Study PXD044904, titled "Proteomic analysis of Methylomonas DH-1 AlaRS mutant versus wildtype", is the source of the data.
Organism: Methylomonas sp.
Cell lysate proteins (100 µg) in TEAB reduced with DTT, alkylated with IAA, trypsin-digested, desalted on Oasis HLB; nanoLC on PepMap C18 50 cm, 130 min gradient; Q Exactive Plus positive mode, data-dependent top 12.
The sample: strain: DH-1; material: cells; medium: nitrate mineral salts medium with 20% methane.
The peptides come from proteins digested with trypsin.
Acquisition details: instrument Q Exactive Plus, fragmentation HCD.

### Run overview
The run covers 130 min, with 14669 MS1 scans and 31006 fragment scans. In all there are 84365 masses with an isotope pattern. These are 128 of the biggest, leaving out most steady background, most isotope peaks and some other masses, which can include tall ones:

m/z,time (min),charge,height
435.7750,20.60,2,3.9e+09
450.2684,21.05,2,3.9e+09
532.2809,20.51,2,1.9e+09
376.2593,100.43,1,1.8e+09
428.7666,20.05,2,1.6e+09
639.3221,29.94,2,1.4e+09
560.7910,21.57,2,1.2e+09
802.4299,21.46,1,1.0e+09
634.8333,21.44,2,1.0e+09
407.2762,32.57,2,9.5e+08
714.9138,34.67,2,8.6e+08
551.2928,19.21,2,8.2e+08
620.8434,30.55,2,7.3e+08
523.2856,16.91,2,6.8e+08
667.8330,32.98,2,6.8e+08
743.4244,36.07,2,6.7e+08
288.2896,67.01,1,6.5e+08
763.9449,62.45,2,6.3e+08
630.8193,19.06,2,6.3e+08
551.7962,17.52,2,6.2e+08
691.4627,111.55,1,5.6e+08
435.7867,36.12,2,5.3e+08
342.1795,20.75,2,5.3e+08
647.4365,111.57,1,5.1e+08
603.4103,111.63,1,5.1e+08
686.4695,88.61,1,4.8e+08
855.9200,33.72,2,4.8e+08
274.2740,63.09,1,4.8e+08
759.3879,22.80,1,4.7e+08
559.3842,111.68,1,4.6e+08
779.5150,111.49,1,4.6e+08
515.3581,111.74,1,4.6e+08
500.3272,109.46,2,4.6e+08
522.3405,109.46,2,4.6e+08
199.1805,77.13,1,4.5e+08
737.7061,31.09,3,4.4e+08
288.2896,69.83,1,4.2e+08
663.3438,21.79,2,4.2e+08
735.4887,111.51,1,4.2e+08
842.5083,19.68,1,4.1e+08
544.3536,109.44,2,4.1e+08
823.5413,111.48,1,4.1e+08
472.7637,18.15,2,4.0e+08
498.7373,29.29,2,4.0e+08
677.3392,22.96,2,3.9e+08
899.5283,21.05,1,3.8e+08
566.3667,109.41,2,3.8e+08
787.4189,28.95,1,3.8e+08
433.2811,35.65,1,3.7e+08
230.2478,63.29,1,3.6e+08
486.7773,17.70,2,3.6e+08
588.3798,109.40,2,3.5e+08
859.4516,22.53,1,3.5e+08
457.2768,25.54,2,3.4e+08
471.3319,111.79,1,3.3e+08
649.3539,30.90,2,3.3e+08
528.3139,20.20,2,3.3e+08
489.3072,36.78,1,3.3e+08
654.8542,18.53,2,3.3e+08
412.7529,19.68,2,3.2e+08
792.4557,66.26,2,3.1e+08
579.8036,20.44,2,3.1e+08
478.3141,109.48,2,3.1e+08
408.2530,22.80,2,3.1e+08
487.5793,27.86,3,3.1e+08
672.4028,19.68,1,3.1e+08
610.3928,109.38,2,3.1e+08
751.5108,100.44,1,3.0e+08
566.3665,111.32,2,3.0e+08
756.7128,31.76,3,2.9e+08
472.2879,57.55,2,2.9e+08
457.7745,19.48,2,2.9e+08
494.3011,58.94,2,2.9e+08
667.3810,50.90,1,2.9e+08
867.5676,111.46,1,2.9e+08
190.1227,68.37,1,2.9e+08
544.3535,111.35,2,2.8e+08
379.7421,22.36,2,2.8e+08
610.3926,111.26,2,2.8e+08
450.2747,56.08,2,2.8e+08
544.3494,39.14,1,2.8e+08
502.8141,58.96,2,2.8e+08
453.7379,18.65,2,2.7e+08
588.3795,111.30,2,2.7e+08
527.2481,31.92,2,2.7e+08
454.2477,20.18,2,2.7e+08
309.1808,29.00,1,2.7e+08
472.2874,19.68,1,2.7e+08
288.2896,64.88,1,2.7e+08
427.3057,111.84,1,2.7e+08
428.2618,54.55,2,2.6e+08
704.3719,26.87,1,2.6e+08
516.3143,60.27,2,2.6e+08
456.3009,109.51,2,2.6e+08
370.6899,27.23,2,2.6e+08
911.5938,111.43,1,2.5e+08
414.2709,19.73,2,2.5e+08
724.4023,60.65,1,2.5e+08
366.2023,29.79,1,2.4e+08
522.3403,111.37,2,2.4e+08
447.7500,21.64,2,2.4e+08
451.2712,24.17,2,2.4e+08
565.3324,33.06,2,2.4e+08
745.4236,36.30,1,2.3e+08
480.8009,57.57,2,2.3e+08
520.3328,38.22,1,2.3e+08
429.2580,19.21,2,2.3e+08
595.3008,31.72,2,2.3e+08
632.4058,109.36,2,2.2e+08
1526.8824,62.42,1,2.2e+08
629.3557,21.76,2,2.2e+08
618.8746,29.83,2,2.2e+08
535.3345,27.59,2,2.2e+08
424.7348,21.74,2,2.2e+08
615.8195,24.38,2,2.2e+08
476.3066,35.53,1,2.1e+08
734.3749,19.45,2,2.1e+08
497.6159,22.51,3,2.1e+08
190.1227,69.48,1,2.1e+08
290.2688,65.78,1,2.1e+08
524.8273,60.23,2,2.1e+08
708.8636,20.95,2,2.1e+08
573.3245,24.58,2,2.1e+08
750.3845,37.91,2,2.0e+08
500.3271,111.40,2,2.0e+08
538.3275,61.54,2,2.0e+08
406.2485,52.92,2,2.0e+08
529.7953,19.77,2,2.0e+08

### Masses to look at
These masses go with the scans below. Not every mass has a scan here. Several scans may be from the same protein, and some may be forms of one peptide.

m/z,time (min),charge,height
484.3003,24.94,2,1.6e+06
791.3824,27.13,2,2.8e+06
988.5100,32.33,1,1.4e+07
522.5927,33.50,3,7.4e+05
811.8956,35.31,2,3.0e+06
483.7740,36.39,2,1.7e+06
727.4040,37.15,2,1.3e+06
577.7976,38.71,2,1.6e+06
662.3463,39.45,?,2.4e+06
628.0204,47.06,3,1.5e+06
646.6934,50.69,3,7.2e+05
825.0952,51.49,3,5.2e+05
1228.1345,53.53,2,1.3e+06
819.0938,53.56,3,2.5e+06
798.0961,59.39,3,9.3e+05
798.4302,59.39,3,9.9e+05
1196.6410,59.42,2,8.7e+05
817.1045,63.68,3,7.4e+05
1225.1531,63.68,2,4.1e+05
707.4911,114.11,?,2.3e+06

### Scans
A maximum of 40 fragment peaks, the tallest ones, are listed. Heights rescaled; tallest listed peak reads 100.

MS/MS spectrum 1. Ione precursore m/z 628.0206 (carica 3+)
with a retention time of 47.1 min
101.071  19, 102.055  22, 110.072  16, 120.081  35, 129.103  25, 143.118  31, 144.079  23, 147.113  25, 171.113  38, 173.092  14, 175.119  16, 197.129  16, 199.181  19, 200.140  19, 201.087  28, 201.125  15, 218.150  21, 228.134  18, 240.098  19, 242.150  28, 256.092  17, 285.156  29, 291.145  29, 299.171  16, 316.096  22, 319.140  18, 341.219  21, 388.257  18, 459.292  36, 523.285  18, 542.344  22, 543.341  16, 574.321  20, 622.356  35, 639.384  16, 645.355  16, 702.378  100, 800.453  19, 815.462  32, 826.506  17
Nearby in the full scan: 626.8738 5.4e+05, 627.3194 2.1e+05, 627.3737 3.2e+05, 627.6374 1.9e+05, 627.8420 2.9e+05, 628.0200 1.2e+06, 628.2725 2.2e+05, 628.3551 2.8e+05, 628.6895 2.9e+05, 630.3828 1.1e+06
Fragment assignments: 101.071 -> immonium Q | 102.055 -> immonium E | 129.103 -> y1-H2O | 143.118 -> a2 | 147.113 -> y1 | 171.113 -> b2 | 173.092 -> int. AE-CO | 200.140 -> y2-H2O | 201.087 -> int. AE | 201.125 -> y2-NH3 | 218.150 -> y2 | 228.134 -> int. NL | 242.150 -> int. QL | 285.156 -> b3 | 299.171 -> int. ANL | 341.219 -> int. AGLV | 388.257 -> y4 | 459.292 -> y5 | 574.321 -> y6 | 622.356 -> b7-NH3 | 639.384 -> b7 | 645.355 -> y7 | 702.378 -> y8 | 815.462 -> y9
Suggested sequence: VANLAGLVAEQLGADAGLAK isolated at M+1 (confidence 99%)
Protein: Glycine--tRNA ligase beta subunit (glyS, A0A177NDN1, Methylomonas koyamae)

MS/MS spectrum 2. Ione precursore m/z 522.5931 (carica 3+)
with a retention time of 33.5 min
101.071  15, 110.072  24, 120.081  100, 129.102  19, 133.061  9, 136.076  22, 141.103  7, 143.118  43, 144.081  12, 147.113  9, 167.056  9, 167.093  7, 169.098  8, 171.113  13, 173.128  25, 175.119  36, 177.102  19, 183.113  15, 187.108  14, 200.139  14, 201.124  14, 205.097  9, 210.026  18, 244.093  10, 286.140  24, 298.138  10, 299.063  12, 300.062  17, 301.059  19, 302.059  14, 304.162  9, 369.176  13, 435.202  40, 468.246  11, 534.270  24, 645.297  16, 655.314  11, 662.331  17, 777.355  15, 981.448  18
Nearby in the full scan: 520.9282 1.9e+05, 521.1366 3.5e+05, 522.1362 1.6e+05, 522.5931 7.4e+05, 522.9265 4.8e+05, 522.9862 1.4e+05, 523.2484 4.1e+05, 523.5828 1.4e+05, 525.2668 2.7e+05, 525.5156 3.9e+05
Fragment assignments: 101.071 -> immonium Q | 120.081 -> immonium F | 143.118 -> a2 | 171.113 -> b2 | 173.128 -> int. VT-CO | 175.119 -> y1 | 177.102 -> int. GF-CO | 183.113 -> int. VT-H2O | 201.124 -> int. VT | 205.097 -> int. GF | 244.093 -> int. DQ | 286.140 -> b3 | 304.162 -> y2 | 435.202 -> y3 | 468.246 -> b5-H2O | 534.270 -> y4 | 645.297 -> y5-NH3 | 662.331 -> y5 | 777.355 -> y6 | 981.448 -> y8
Suggested sequence: VADVTVGFDQVMER (confidence 99%)
Protein: Trigger factor (tig, A0A177MXL5, Methylomonas koyamae)

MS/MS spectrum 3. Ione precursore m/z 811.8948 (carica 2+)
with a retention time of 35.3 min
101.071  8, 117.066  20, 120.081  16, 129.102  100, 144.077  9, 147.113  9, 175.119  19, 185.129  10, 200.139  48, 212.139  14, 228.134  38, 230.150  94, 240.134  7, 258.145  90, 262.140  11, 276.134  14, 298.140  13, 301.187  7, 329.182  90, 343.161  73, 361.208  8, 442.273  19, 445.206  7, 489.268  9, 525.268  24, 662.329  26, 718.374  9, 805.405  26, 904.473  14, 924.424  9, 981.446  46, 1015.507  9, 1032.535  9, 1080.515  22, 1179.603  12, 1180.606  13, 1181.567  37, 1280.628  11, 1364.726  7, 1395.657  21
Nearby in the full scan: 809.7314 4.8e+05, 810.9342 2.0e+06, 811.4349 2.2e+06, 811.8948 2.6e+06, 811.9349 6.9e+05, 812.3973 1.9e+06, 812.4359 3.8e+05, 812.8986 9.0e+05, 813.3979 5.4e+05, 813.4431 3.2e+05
Compared with scan 2, this peptide measures about 57.02 Da heavier. Shared peaks include that scan's y1, y5 and y8. Moved by the same mass: scan 2's b2 to 228.134, b3 to 343.161.
Fragment assignments: 101.071 -> immonium Q | 120.081 -> immonium F | 129.102 -> a1 | 175.119 -> y1 | 200.139 -> a2 | 228.134 -> b2 | 240.134 -> int. TVG-H2O | 258.145 -> int. TVG | 343.161 -> b3 | 525.268 -> b5-H2O | 662.329 -> y5 | 924.424 -> y7 | 981.446 -> y8 | 1080.515 -> y9 | 1181.567 -> y10 | 1280.628 -> y11 | 1395.657 -> y12
Suggested sequence: (cam)-VADVTVGFDQVMER (confidence 60%)
Protein: Trigger factor (tig, A0A177MXL5, Methylomonas koyamae), if the peptide is right

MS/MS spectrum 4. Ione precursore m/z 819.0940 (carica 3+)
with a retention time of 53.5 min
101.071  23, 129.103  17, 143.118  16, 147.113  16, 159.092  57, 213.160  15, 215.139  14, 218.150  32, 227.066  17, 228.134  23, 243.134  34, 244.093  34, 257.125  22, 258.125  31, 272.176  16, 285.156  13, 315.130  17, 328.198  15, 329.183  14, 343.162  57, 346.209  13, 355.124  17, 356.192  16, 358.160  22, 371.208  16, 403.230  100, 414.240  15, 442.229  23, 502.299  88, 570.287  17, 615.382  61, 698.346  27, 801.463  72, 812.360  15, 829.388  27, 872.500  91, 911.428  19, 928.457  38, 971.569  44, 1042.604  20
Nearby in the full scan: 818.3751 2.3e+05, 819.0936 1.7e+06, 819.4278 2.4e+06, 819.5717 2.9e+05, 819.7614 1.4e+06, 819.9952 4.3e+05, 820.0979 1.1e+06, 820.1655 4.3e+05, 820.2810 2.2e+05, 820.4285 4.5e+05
Fragment assignments: 101.071 -> immonium Q | 129.103 -> y1-H2O | 147.113 -> y1 | 159.092 -> immonium W | 213.160 -> int. VL | 215.139 -> int. LE-CO | 218.150 -> y2 | 228.134 -> b2 | 243.134 -> int. LE | 244.093 -> int. DQ | 257.125 -> int. QQ | 258.125 -> int. AW | 285.156 -> int. VGQ | 315.130 -> int. DQA | 328.198 -> y3-H2O | 329.183 -> y3-NH3 | 343.162 -> b3 | 346.209 -> y3 | 356.192 -> int. VQQ | 358.160 -> int. LED | 371.208 -> int. AWI | 403.230 -> y4 | 442.229 -> b4 | 502.299 -> y5 | 570.287 -> b5 | 615.382 -> y6 | 698.346 -> b6 | 801.463 -> y7 | 812.360 -> b7-NH3 | 829.388 -> b7 | 872.500 -> y8 | 911.428 -> b8-NH3 | 928.457 -> b8 | 971.569 -> y9 | 1042.604 -> y10
Suggested sequence: LNDVQQMVLEDQAVAWIVGQAK (confidence 99%)
Protein: Trigger factor (tig, A0A177MXL5, Methylomonas koyamae)

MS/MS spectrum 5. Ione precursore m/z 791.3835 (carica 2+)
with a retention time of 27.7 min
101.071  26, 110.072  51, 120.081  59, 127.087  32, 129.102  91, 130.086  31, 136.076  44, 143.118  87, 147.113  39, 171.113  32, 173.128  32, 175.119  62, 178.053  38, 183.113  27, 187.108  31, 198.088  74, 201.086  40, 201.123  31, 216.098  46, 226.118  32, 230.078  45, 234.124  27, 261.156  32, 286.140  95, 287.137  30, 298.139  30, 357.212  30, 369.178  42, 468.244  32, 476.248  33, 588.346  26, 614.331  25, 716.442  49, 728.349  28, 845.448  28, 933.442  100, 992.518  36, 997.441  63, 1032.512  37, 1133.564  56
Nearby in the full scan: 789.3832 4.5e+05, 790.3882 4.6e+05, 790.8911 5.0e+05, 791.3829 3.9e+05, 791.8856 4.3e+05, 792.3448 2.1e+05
Against scan 2, the neutral mass is about 15.99 Da heavier. The peaks in common include scan 2's b2, b3 and y1. Moved by the same mass: scan 2's y8 to 997.441.
Fragment assignments: 101.071 -> immonium Q | 120.081 -> immonium F | 143.118 -> a2 | 171.113 -> b2 | 175.119 -> y1 | 286.140 -> b3 | 287.137 -> y2-NH3 | 357.212 -> int. VTVG | 468.244 -> b5-H2O | 933.442 -> y8-CH4SO | 997.441 -> y8 | 1032.512 -> y9-CH4SO | 1133.564 -> y10-CH4SO
Suggested sequence: VADVTVGFDQVM(ox)ER (confidence 90%)
Protein: Trigger factor (tig, A0A177MXL5, Methylomonas koyamae)

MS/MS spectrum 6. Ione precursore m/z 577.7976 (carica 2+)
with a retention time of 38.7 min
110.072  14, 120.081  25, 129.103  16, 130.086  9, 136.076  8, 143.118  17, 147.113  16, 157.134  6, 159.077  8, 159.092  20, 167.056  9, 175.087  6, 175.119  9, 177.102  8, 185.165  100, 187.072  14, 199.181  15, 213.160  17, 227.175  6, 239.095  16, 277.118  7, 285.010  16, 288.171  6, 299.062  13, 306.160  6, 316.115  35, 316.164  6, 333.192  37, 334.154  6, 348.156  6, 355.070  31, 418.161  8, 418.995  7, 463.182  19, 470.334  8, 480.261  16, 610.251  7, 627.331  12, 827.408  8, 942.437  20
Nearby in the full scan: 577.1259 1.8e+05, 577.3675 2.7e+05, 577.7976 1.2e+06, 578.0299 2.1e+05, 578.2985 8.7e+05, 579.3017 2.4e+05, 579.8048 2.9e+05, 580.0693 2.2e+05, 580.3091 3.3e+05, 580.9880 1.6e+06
Fragment assignments: 120.081 -> immonium F | 129.103 -> y1-H2O | 130.086 -> y1-NH3 | 147.113 -> y1 | 159.077 -> int. DA-CO | 159.092 -> immonium W | 185.165 -> a2 | 187.072 -> int. DA | 213.160 -> b2 | 277.118 -> int. EF | 306.160 -> int. FW-CO | 316.115 -> int. DAE | 316.164 -> y2-NH3 | 333.192 -> y2 | 334.154 -> int. FW | 348.156 -> int. AEF | 463.182 -> int. DAEF | 480.261 -> y3 | 627.331 -> y4 | 827.408 -> y6 | 942.437 -> y7
Suggested sequence: LVDAEFFWK (confidence 99%)
Protein: Glycine--tRNA ligase beta subunit (glyS, A0A177NDN1, Methylomonas koyamae)

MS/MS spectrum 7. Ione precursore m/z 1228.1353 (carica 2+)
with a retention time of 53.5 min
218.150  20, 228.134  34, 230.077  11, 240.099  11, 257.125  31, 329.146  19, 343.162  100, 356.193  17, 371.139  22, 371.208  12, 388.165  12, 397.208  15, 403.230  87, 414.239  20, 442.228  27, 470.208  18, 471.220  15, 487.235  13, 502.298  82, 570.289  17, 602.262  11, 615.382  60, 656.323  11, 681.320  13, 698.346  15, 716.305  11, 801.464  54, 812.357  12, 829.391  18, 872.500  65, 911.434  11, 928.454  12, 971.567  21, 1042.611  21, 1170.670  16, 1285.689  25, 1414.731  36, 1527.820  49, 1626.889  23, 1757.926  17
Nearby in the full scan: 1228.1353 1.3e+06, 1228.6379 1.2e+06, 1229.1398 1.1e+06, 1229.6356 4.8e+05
Same neutral mass as scan 4, at another charge and at about the same time. Recurring here: scan 4's y2, y4, y5, y6, y7, y8, y9 and y10.
Fragment assignments: 218.150 -> y2 | 228.134 -> b2 | 230.077 -> int. ND | 257.125 -> int. QQ | 329.146 -> int. NDV | 343.162 -> b3 | 356.193 -> int. VQQ | 371.208 -> int. AWI | 388.165 -> int. QQM | 403.230 -> y4 | 442.228 -> b4 | 471.220 -> int. DVQQ | 487.235 -> int. VQQM | 502.298 -> y5 | 570.289 -> b5 | 615.382 -> y6 | 681.320 -> b6-NH3 | 698.346 -> b6 | 801.464 -> y7 | 812.357 -> b7-NH3 | 829.391 -> b7 | 872.500 -> y8 | 911.434 -> b8-NH3 | 928.454 -> b8 | 971.567 -> y9 | 1042.611 -> y10 | 1170.670 -> y11 | 1285.689 -> y12 | 1414.731 -> y13 | 1527.820 -> y14 | 1626.889 -> y15 | 1757.926 -> y16
Suggested sequence: LNDVQQMVLEDQAVAWIVGQAK (confidence 99%)
Protein: Trigger factor (tig, A0A177MXL5, Methylomonas koyamae)

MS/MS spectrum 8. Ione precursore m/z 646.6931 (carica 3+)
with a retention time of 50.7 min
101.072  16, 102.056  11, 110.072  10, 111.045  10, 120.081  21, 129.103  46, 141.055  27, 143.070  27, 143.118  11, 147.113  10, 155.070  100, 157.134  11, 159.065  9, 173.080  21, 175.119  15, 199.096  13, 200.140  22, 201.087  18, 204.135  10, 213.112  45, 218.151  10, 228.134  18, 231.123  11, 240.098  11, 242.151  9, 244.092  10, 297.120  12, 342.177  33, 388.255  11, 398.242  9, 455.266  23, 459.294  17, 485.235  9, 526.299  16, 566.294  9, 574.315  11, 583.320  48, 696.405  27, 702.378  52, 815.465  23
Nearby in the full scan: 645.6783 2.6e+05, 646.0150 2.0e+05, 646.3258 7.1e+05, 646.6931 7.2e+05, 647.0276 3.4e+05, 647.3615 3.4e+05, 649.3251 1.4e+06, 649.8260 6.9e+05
Fragment assignments: 101.072 -> immonium Q | 102.056 -> immonium E | 129.103 -> a1 | 147.113 -> y1 | 200.140 -> a2 | 201.087 -> int. AE | 218.151 -> y2 | 228.134 -> b2 | 242.151 -> int. QL | 244.092 -> int. GAD | 342.177 -> b3 | 388.255 -> y4 | 455.266 -> b4 | 459.294 -> y5 | 526.299 -> b5 | 566.294 -> b6-NH3 | 574.315 -> y6 | 583.320 -> b6 | 696.405 -> b7 | 702.378 -> y8 | 815.465 -> y9
Suggested sequence: (cam)-VANLAGLVAEQLGADAGLAK (confidence 75%)
Protein: Glycine--tRNA ligase beta subunit (glyS, A0A177NDN1, Methylomonas koyamae), if the peptide is right

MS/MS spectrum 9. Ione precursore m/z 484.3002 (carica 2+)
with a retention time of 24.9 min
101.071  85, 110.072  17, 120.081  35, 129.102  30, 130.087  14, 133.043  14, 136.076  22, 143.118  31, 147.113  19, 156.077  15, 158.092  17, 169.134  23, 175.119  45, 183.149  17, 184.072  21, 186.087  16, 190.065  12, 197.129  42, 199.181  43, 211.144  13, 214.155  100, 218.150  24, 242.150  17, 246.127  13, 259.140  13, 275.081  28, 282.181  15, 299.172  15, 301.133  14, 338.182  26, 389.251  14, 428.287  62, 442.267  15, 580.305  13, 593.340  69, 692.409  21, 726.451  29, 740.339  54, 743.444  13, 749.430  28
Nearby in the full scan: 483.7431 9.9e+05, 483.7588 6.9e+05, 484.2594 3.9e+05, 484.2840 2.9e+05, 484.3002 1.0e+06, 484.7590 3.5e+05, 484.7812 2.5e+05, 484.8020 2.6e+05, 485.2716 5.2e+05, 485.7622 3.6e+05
Fragment assignments: 101.071 -> a1 | 129.102 -> y1-H2O | 130.087 -> y1-NH3 | 147.113 -> y1 | 214.155 -> a2 | 218.150 -> y2 | 242.150 -> b2 | 282.181 -> int. PIA | 299.172 -> int. LAN | 428.287 -> y4 | 726.451 -> y7
Suggested sequence: (cam)-ALANLPIAK (confidence 60%)
Protein: Glycine--tRNA ligase beta subunit (glyS, A0A177NDN1, Methylomonas koyamae), if the peptide is right

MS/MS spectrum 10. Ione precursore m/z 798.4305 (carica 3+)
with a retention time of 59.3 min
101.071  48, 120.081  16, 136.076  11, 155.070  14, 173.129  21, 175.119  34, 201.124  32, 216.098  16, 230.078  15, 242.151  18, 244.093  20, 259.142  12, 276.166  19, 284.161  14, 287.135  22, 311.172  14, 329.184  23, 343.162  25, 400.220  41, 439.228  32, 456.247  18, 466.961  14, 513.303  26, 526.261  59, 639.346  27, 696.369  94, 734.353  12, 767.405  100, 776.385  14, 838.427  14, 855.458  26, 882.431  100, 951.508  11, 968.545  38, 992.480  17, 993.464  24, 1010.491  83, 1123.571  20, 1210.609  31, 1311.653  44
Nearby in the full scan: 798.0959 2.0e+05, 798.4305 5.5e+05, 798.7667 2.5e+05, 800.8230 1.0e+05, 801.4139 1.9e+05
Fragment assignments: 101.071 -> immonium Q | 136.076 -> immonium Y | 173.129 -> a2 | 175.119 -> y1 | 201.124 -> b2 | 216.098 -> int. SQ | 230.078 -> int. DN | 242.151 -> int. LQ | 244.093 -> int. QD | 259.142 -> y2-NH3 | 276.166 -> y2 | 287.135 -> int. SQA | 311.172 -> b3-H2O | 329.184 -> b3 | 343.162 -> int. LDN | 400.220 -> b4 | 439.228 -> y3 | 456.247 -> int. LLDN | 513.303 -> b5 | 526.261 -> y4 | 639.346 -> y5 | 696.369 -> y6 | 767.405 -> y7 | 838.427 -> b8-NH3 | 855.458 -> b8 | 882.431 -> y8 | 951.508 -> b9-NH3 | 968.545 -> b9 | 992.480 -> y9-H2O | 993.464 -> y9-NH3 | 1010.491 -> y9 | 1123.571 -> y10 | 1210.609 -> y11 | 1311.653 -> y12
Suggested sequence: LSQALLDNLLTSLQDAGLSYTR isolated at M+1 (confidence 99%)
Protein: Glycine--tRNA ligase beta subunit (glyS, A0A177NDN1, Methylomonas koyamae)

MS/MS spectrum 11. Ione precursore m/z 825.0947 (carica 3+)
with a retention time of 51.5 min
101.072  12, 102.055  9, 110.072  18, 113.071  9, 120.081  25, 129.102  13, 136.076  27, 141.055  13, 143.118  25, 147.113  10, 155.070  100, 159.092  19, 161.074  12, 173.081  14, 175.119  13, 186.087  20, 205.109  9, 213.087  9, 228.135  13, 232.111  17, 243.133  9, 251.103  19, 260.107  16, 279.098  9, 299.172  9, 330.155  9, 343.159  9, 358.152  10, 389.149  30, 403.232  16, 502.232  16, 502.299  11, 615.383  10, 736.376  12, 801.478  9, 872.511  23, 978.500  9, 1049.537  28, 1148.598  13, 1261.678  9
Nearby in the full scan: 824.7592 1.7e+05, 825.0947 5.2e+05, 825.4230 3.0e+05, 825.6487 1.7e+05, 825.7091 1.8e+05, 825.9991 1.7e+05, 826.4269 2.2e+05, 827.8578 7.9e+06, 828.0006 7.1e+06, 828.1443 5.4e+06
Fragment assignments: 101.072 -> immonium Q | 102.055 -> immonium E | 129.102 -> y1-H2O | 147.113 -> y1 | 159.092 -> immonium W | 228.135 -> b2 | 343.159 -> b3 | 403.232 -> y4 | 502.299 -> y5 | 615.383 -> y6 | 872.511 -> y8
Suggested sequence: LNDVQQM(ox)VLEDQAVAWIVGQAK isolated at M+2 (confidence 90%)
Protein: Trigger factor (tig, A0A177MXL5, Methylomonas koyamae)

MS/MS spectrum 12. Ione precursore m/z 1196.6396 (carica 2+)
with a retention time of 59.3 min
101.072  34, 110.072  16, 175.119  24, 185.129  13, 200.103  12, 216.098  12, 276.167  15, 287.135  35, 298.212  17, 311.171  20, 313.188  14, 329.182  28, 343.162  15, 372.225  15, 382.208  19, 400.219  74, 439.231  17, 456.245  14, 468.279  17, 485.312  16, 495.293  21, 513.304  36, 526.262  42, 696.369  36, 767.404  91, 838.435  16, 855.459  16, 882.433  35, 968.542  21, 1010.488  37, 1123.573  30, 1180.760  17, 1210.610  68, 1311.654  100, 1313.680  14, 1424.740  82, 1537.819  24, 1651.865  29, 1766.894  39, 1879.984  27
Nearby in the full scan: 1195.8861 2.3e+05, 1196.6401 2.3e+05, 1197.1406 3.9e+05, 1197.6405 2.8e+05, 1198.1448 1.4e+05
Fragment assignments: 101.072 -> immonium Q | 175.119 -> y1 | 185.129 -> int. AL | 200.103 -> int. QA | 216.098 -> int. SQ | 276.167 -> y2 | 287.135 -> int. SQA | 298.212 -> int. ALL | 311.171 -> b3-H2O | 313.188 -> int. QAL | 329.182 -> b3 | 343.162 -> int. LDN | 372.225 -> a4 | 382.208 -> b4-H2O | 400.219 -> b4 | 439.231 -> y3 | 456.245 -> int. LLDN | 485.312 -> a5 | 495.293 -> b5-H2O | 513.304 -> b5 | 526.262 -> y4 | 696.369 -> y6 | 767.404 -> y7 | 838.435 -> b8-NH3 | 855.459 -> b8 | 882.433 -> y8 | 968.542 -> b9 | 1010.488 -> y9 | 1123.573 -> y10 | 1210.610 -> y11 | 1311.654 -> y12 | 1424.740 -> y13 | 1537.819 -> y14 | 1651.865 -> y15 | 1766.894 -> y16 | 1879.984 -> y17
Suggested sequence: LSQALLDNLLTSLQDAGLSYTR (confidence 99%)
Protein: Glycine--tRNA ligase beta subunit (glyS, A0A177NDN1, Methylomonas koyamae)

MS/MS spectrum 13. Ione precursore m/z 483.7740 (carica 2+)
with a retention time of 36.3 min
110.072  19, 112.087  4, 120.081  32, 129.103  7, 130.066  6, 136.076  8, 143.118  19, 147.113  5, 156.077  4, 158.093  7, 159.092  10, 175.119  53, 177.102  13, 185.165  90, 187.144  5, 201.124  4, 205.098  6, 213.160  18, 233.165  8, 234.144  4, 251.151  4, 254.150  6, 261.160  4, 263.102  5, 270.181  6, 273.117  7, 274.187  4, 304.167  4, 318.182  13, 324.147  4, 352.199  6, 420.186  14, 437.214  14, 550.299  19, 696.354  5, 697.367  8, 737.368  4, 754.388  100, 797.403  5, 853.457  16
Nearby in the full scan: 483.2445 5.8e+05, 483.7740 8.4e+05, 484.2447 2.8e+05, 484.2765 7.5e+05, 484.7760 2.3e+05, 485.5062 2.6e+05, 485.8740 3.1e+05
Fragment assignments: 112.087 -> immonium R-NH3 | 120.081 -> immonium F | 158.093 -> y1-NH3 | 175.119 -> y1 | 177.102 -> int. GF-CO | 185.165 -> a2 | 205.098 -> int. GF | 213.160 -> b2 | 233.165 -> int. FI-CO | 261.160 -> int. FI | 263.102 -> int. FD | 270.181 -> b3 | 273.117 -> y2-NH3 | 304.167 -> int. VGF | 318.182 -> int. GFI | 420.186 -> y3-NH3 | 437.214 -> y3 | 550.299 -> y4 | 697.367 -> y5 | 737.368 -> y6-NH3 | 754.388 -> y6 | 853.457 -> y7
Suggested sequence: LVGFIFDR (confidence 95%)
Protein: Glycine--tRNA ligase beta subunit (glyS, A0A177NDN1, Methylomonas koyamae)

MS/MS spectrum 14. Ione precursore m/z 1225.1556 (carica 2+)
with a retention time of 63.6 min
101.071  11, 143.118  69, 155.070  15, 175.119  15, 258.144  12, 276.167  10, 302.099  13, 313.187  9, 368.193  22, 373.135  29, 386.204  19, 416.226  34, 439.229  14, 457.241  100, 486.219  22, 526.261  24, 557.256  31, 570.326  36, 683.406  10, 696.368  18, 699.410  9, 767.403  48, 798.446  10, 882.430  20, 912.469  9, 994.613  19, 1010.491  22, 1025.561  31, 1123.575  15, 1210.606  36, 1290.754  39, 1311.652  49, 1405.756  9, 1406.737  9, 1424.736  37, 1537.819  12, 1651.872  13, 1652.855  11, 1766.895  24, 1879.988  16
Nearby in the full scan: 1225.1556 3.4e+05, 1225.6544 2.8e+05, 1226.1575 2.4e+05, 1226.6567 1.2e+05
Against scan 12, this peptide measures about 57.03 Da heavier. Recurring here: that scan's y10, y11, y12, y13, y14, y15, y16 and y17. Shifted by that mass: scan 12's b3 to 386.204, b4 to 457.241, b5 to 570.326, b9 to 1025.561.
Fragment assignments: 101.071 -> immonium Q | 143.118 -> a1 | 175.119 -> y1 | 258.144 -> b2 | 276.167 -> y2 | 313.187 -> int. QAL | 368.193 -> b3-H2O | 386.204 -> b3 | 439.229 -> y3 | 457.241 -> b4 | 526.261 -> y4 | 570.326 -> b5 | 683.406 -> b6 | 696.368 -> y6 | 767.403 -> y7 | 882.430 -> y8 | 912.469 -> b8 | 1010.491 -> y9 | 1025.561 -> b9 | 1123.575 -> y10 | 1210.606 -> y11 | 1311.652 -> y12 | 1406.737 -> y13-H2O | 1424.736 -> y13 | 1537.819 -> y14 | 1651.872 -> y15 | 1766.895 -> y16 | 1879.988 -> y17
Suggested sequence: (cam)-LSQALLDNLLTSLQDAGLSYTR (confidence 70%)
Protein: Glycine--tRNA ligase beta subunit (glyS, A0A177NDN1, Methylomonas koyamae), if the peptide is right

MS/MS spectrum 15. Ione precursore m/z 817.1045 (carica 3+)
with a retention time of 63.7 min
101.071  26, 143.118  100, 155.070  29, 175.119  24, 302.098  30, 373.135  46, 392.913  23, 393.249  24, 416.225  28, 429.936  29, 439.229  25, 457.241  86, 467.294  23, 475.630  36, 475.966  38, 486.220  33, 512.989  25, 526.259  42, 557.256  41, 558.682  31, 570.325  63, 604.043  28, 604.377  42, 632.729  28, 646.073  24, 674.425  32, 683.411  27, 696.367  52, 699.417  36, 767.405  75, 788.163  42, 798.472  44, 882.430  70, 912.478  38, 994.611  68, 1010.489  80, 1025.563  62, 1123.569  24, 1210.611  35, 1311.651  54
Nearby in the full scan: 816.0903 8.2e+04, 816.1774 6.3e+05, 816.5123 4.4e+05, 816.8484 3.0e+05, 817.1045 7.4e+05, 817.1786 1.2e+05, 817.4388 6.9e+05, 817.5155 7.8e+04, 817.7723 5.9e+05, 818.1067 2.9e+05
Relative to scan 12, the neutral mass is about 57.03 Da heavier. Recurring here: that scan's y4, y6, y7, y8, y9, y10, y11 and y12. Moved by the same mass: scan 12's b4 to 457.241, b5 to 570.325, b8 to 912.478, b9 to 1025.563.
Fragment assignments: 101.071 -> immonium Q | 143.118 -> a1 | 175.119 -> y1 | 439.229 -> y3 | 457.241 -> b4 | 526.259 -> y4 | 570.325 -> b5 | 683.411 -> b6 | 696.367 -> y6 | 767.405 -> y7 | 882.430 -> y8 | 912.478 -> b8 | 1010.489 -> y9 | 1025.563 -> b9 | 1123.569 -> y10 | 1210.611 -> y11 | 1311.651 -> y12
Suggested sequence: (cam)-LSQALLDNLLTSLQDAGLSYTR (confidence 60%)
Protein: Glycine--tRNA ligase beta subunit (glyS, A0A177NDN1, Methylomonas koyamae), if the peptide is right

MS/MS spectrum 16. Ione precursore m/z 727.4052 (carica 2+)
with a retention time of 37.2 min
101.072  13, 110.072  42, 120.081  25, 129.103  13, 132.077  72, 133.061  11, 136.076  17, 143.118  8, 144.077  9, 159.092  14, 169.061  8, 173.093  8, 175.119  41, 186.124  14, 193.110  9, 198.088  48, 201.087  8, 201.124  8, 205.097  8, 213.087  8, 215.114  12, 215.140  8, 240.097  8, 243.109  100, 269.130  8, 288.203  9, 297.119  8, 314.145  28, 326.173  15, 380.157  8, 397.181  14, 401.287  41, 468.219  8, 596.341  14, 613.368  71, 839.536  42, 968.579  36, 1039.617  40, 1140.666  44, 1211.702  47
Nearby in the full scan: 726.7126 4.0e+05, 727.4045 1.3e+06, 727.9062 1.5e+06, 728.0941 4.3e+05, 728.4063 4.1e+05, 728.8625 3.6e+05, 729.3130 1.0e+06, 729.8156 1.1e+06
Fragment assignments: 101.072 -> immonium Q | 173.093 -> int. AT | 175.119 -> y1 | 201.087 -> int. AE | 213.087 -> int. PD | 215.114 -> a2 | 243.109 -> b2 | 288.203 -> y2 | 297.119 -> b3-NH3 | 314.145 -> b3 | 326.173 -> int. LPD | 397.181 -> b4-H2O | 401.287 -> y3 | 468.219 -> b5-H2O | 596.341 -> y5-NH3 | 613.368 -> y5 | 839.536 -> y7 | 968.579 -> y8 | 1039.617 -> y9 | 1140.666 -> y10 | 1211.702 -> y11
Suggested sequence: (cam)-GQATAELLPDIIR (confidence 70%)
Protein: Glycine--tRNA ligase beta subunit (glyS, A0A177NDN1, Methylomonas koyamae), if the peptide is right

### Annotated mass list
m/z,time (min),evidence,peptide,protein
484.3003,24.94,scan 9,(cam)-ALANLPIAK (uncertain),"glyS, if the peptide is right"
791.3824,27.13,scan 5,VADVTVGFDQVM(ox)ER,tig
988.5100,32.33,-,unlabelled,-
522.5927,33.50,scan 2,VADVTVGFDQVMER,tig
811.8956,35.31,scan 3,(cam)-VADVTVGFDQVMER (uncertain),"tig, if the peptide is right"
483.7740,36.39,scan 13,LVGFIFDR,glyS
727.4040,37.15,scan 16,(cam)-GQATAELLPDIIR (uncertain),"glyS, if the peptide is right"
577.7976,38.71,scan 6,LVDAEFFWK,glyS
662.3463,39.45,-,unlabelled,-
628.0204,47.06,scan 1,VANLAGLVAEQLGADAGLAK isolated at M+1,glyS
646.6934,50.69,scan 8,(cam)-VANLAGLVAEQLGADAGLAK (uncertain),"glyS, if the peptide is right"
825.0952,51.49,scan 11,LNDVQQM(ox)VLEDQAVAWIVGQAK isolated at M+2,tig
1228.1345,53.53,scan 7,LNDVQQMVLEDQAVAWIVGQAK,tig
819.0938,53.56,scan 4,LNDVQQMVLEDQAVAWIVGQAK,tig
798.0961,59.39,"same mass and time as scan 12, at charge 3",LSQALLDNLLTSLQDAGLSYTR,glyS
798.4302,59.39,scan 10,LSQALLDNLLTSLQDAGLSYTR isolated at M+1,glyS
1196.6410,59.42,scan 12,LSQALLDNLLTSLQDAGLSYTR,glyS
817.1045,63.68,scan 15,(cam)-LSQALLDNLLTSLQDAGLSYTR (uncertain),"glyS, if the peptide is right"
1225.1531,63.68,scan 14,(cam)-LSQALLDNLLTSLQDAGLSYTR (uncertain),"glyS, if the peptide is right"
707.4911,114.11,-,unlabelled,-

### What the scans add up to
- Scans 1, 6, 10, 12 and 13: 4 peptides of Glycine--tRNA ligase beta subunit (glyS, A0A177NDN1, Methylomonas koyamae). These scans cover residues 24-45, 328-336, 369-388 and 525-532 of its 689 residues. Scans 8, 9, 14, 15 and 16 may belong here too.
- Scans 2, 4, 5, 7 and 11: 2 peptides of Trigger factor (tig, A0A177MXL5, Methylomonas koyamae). These scans cover residues 395-430 of its 430 residues. Scan 3 may belong here too.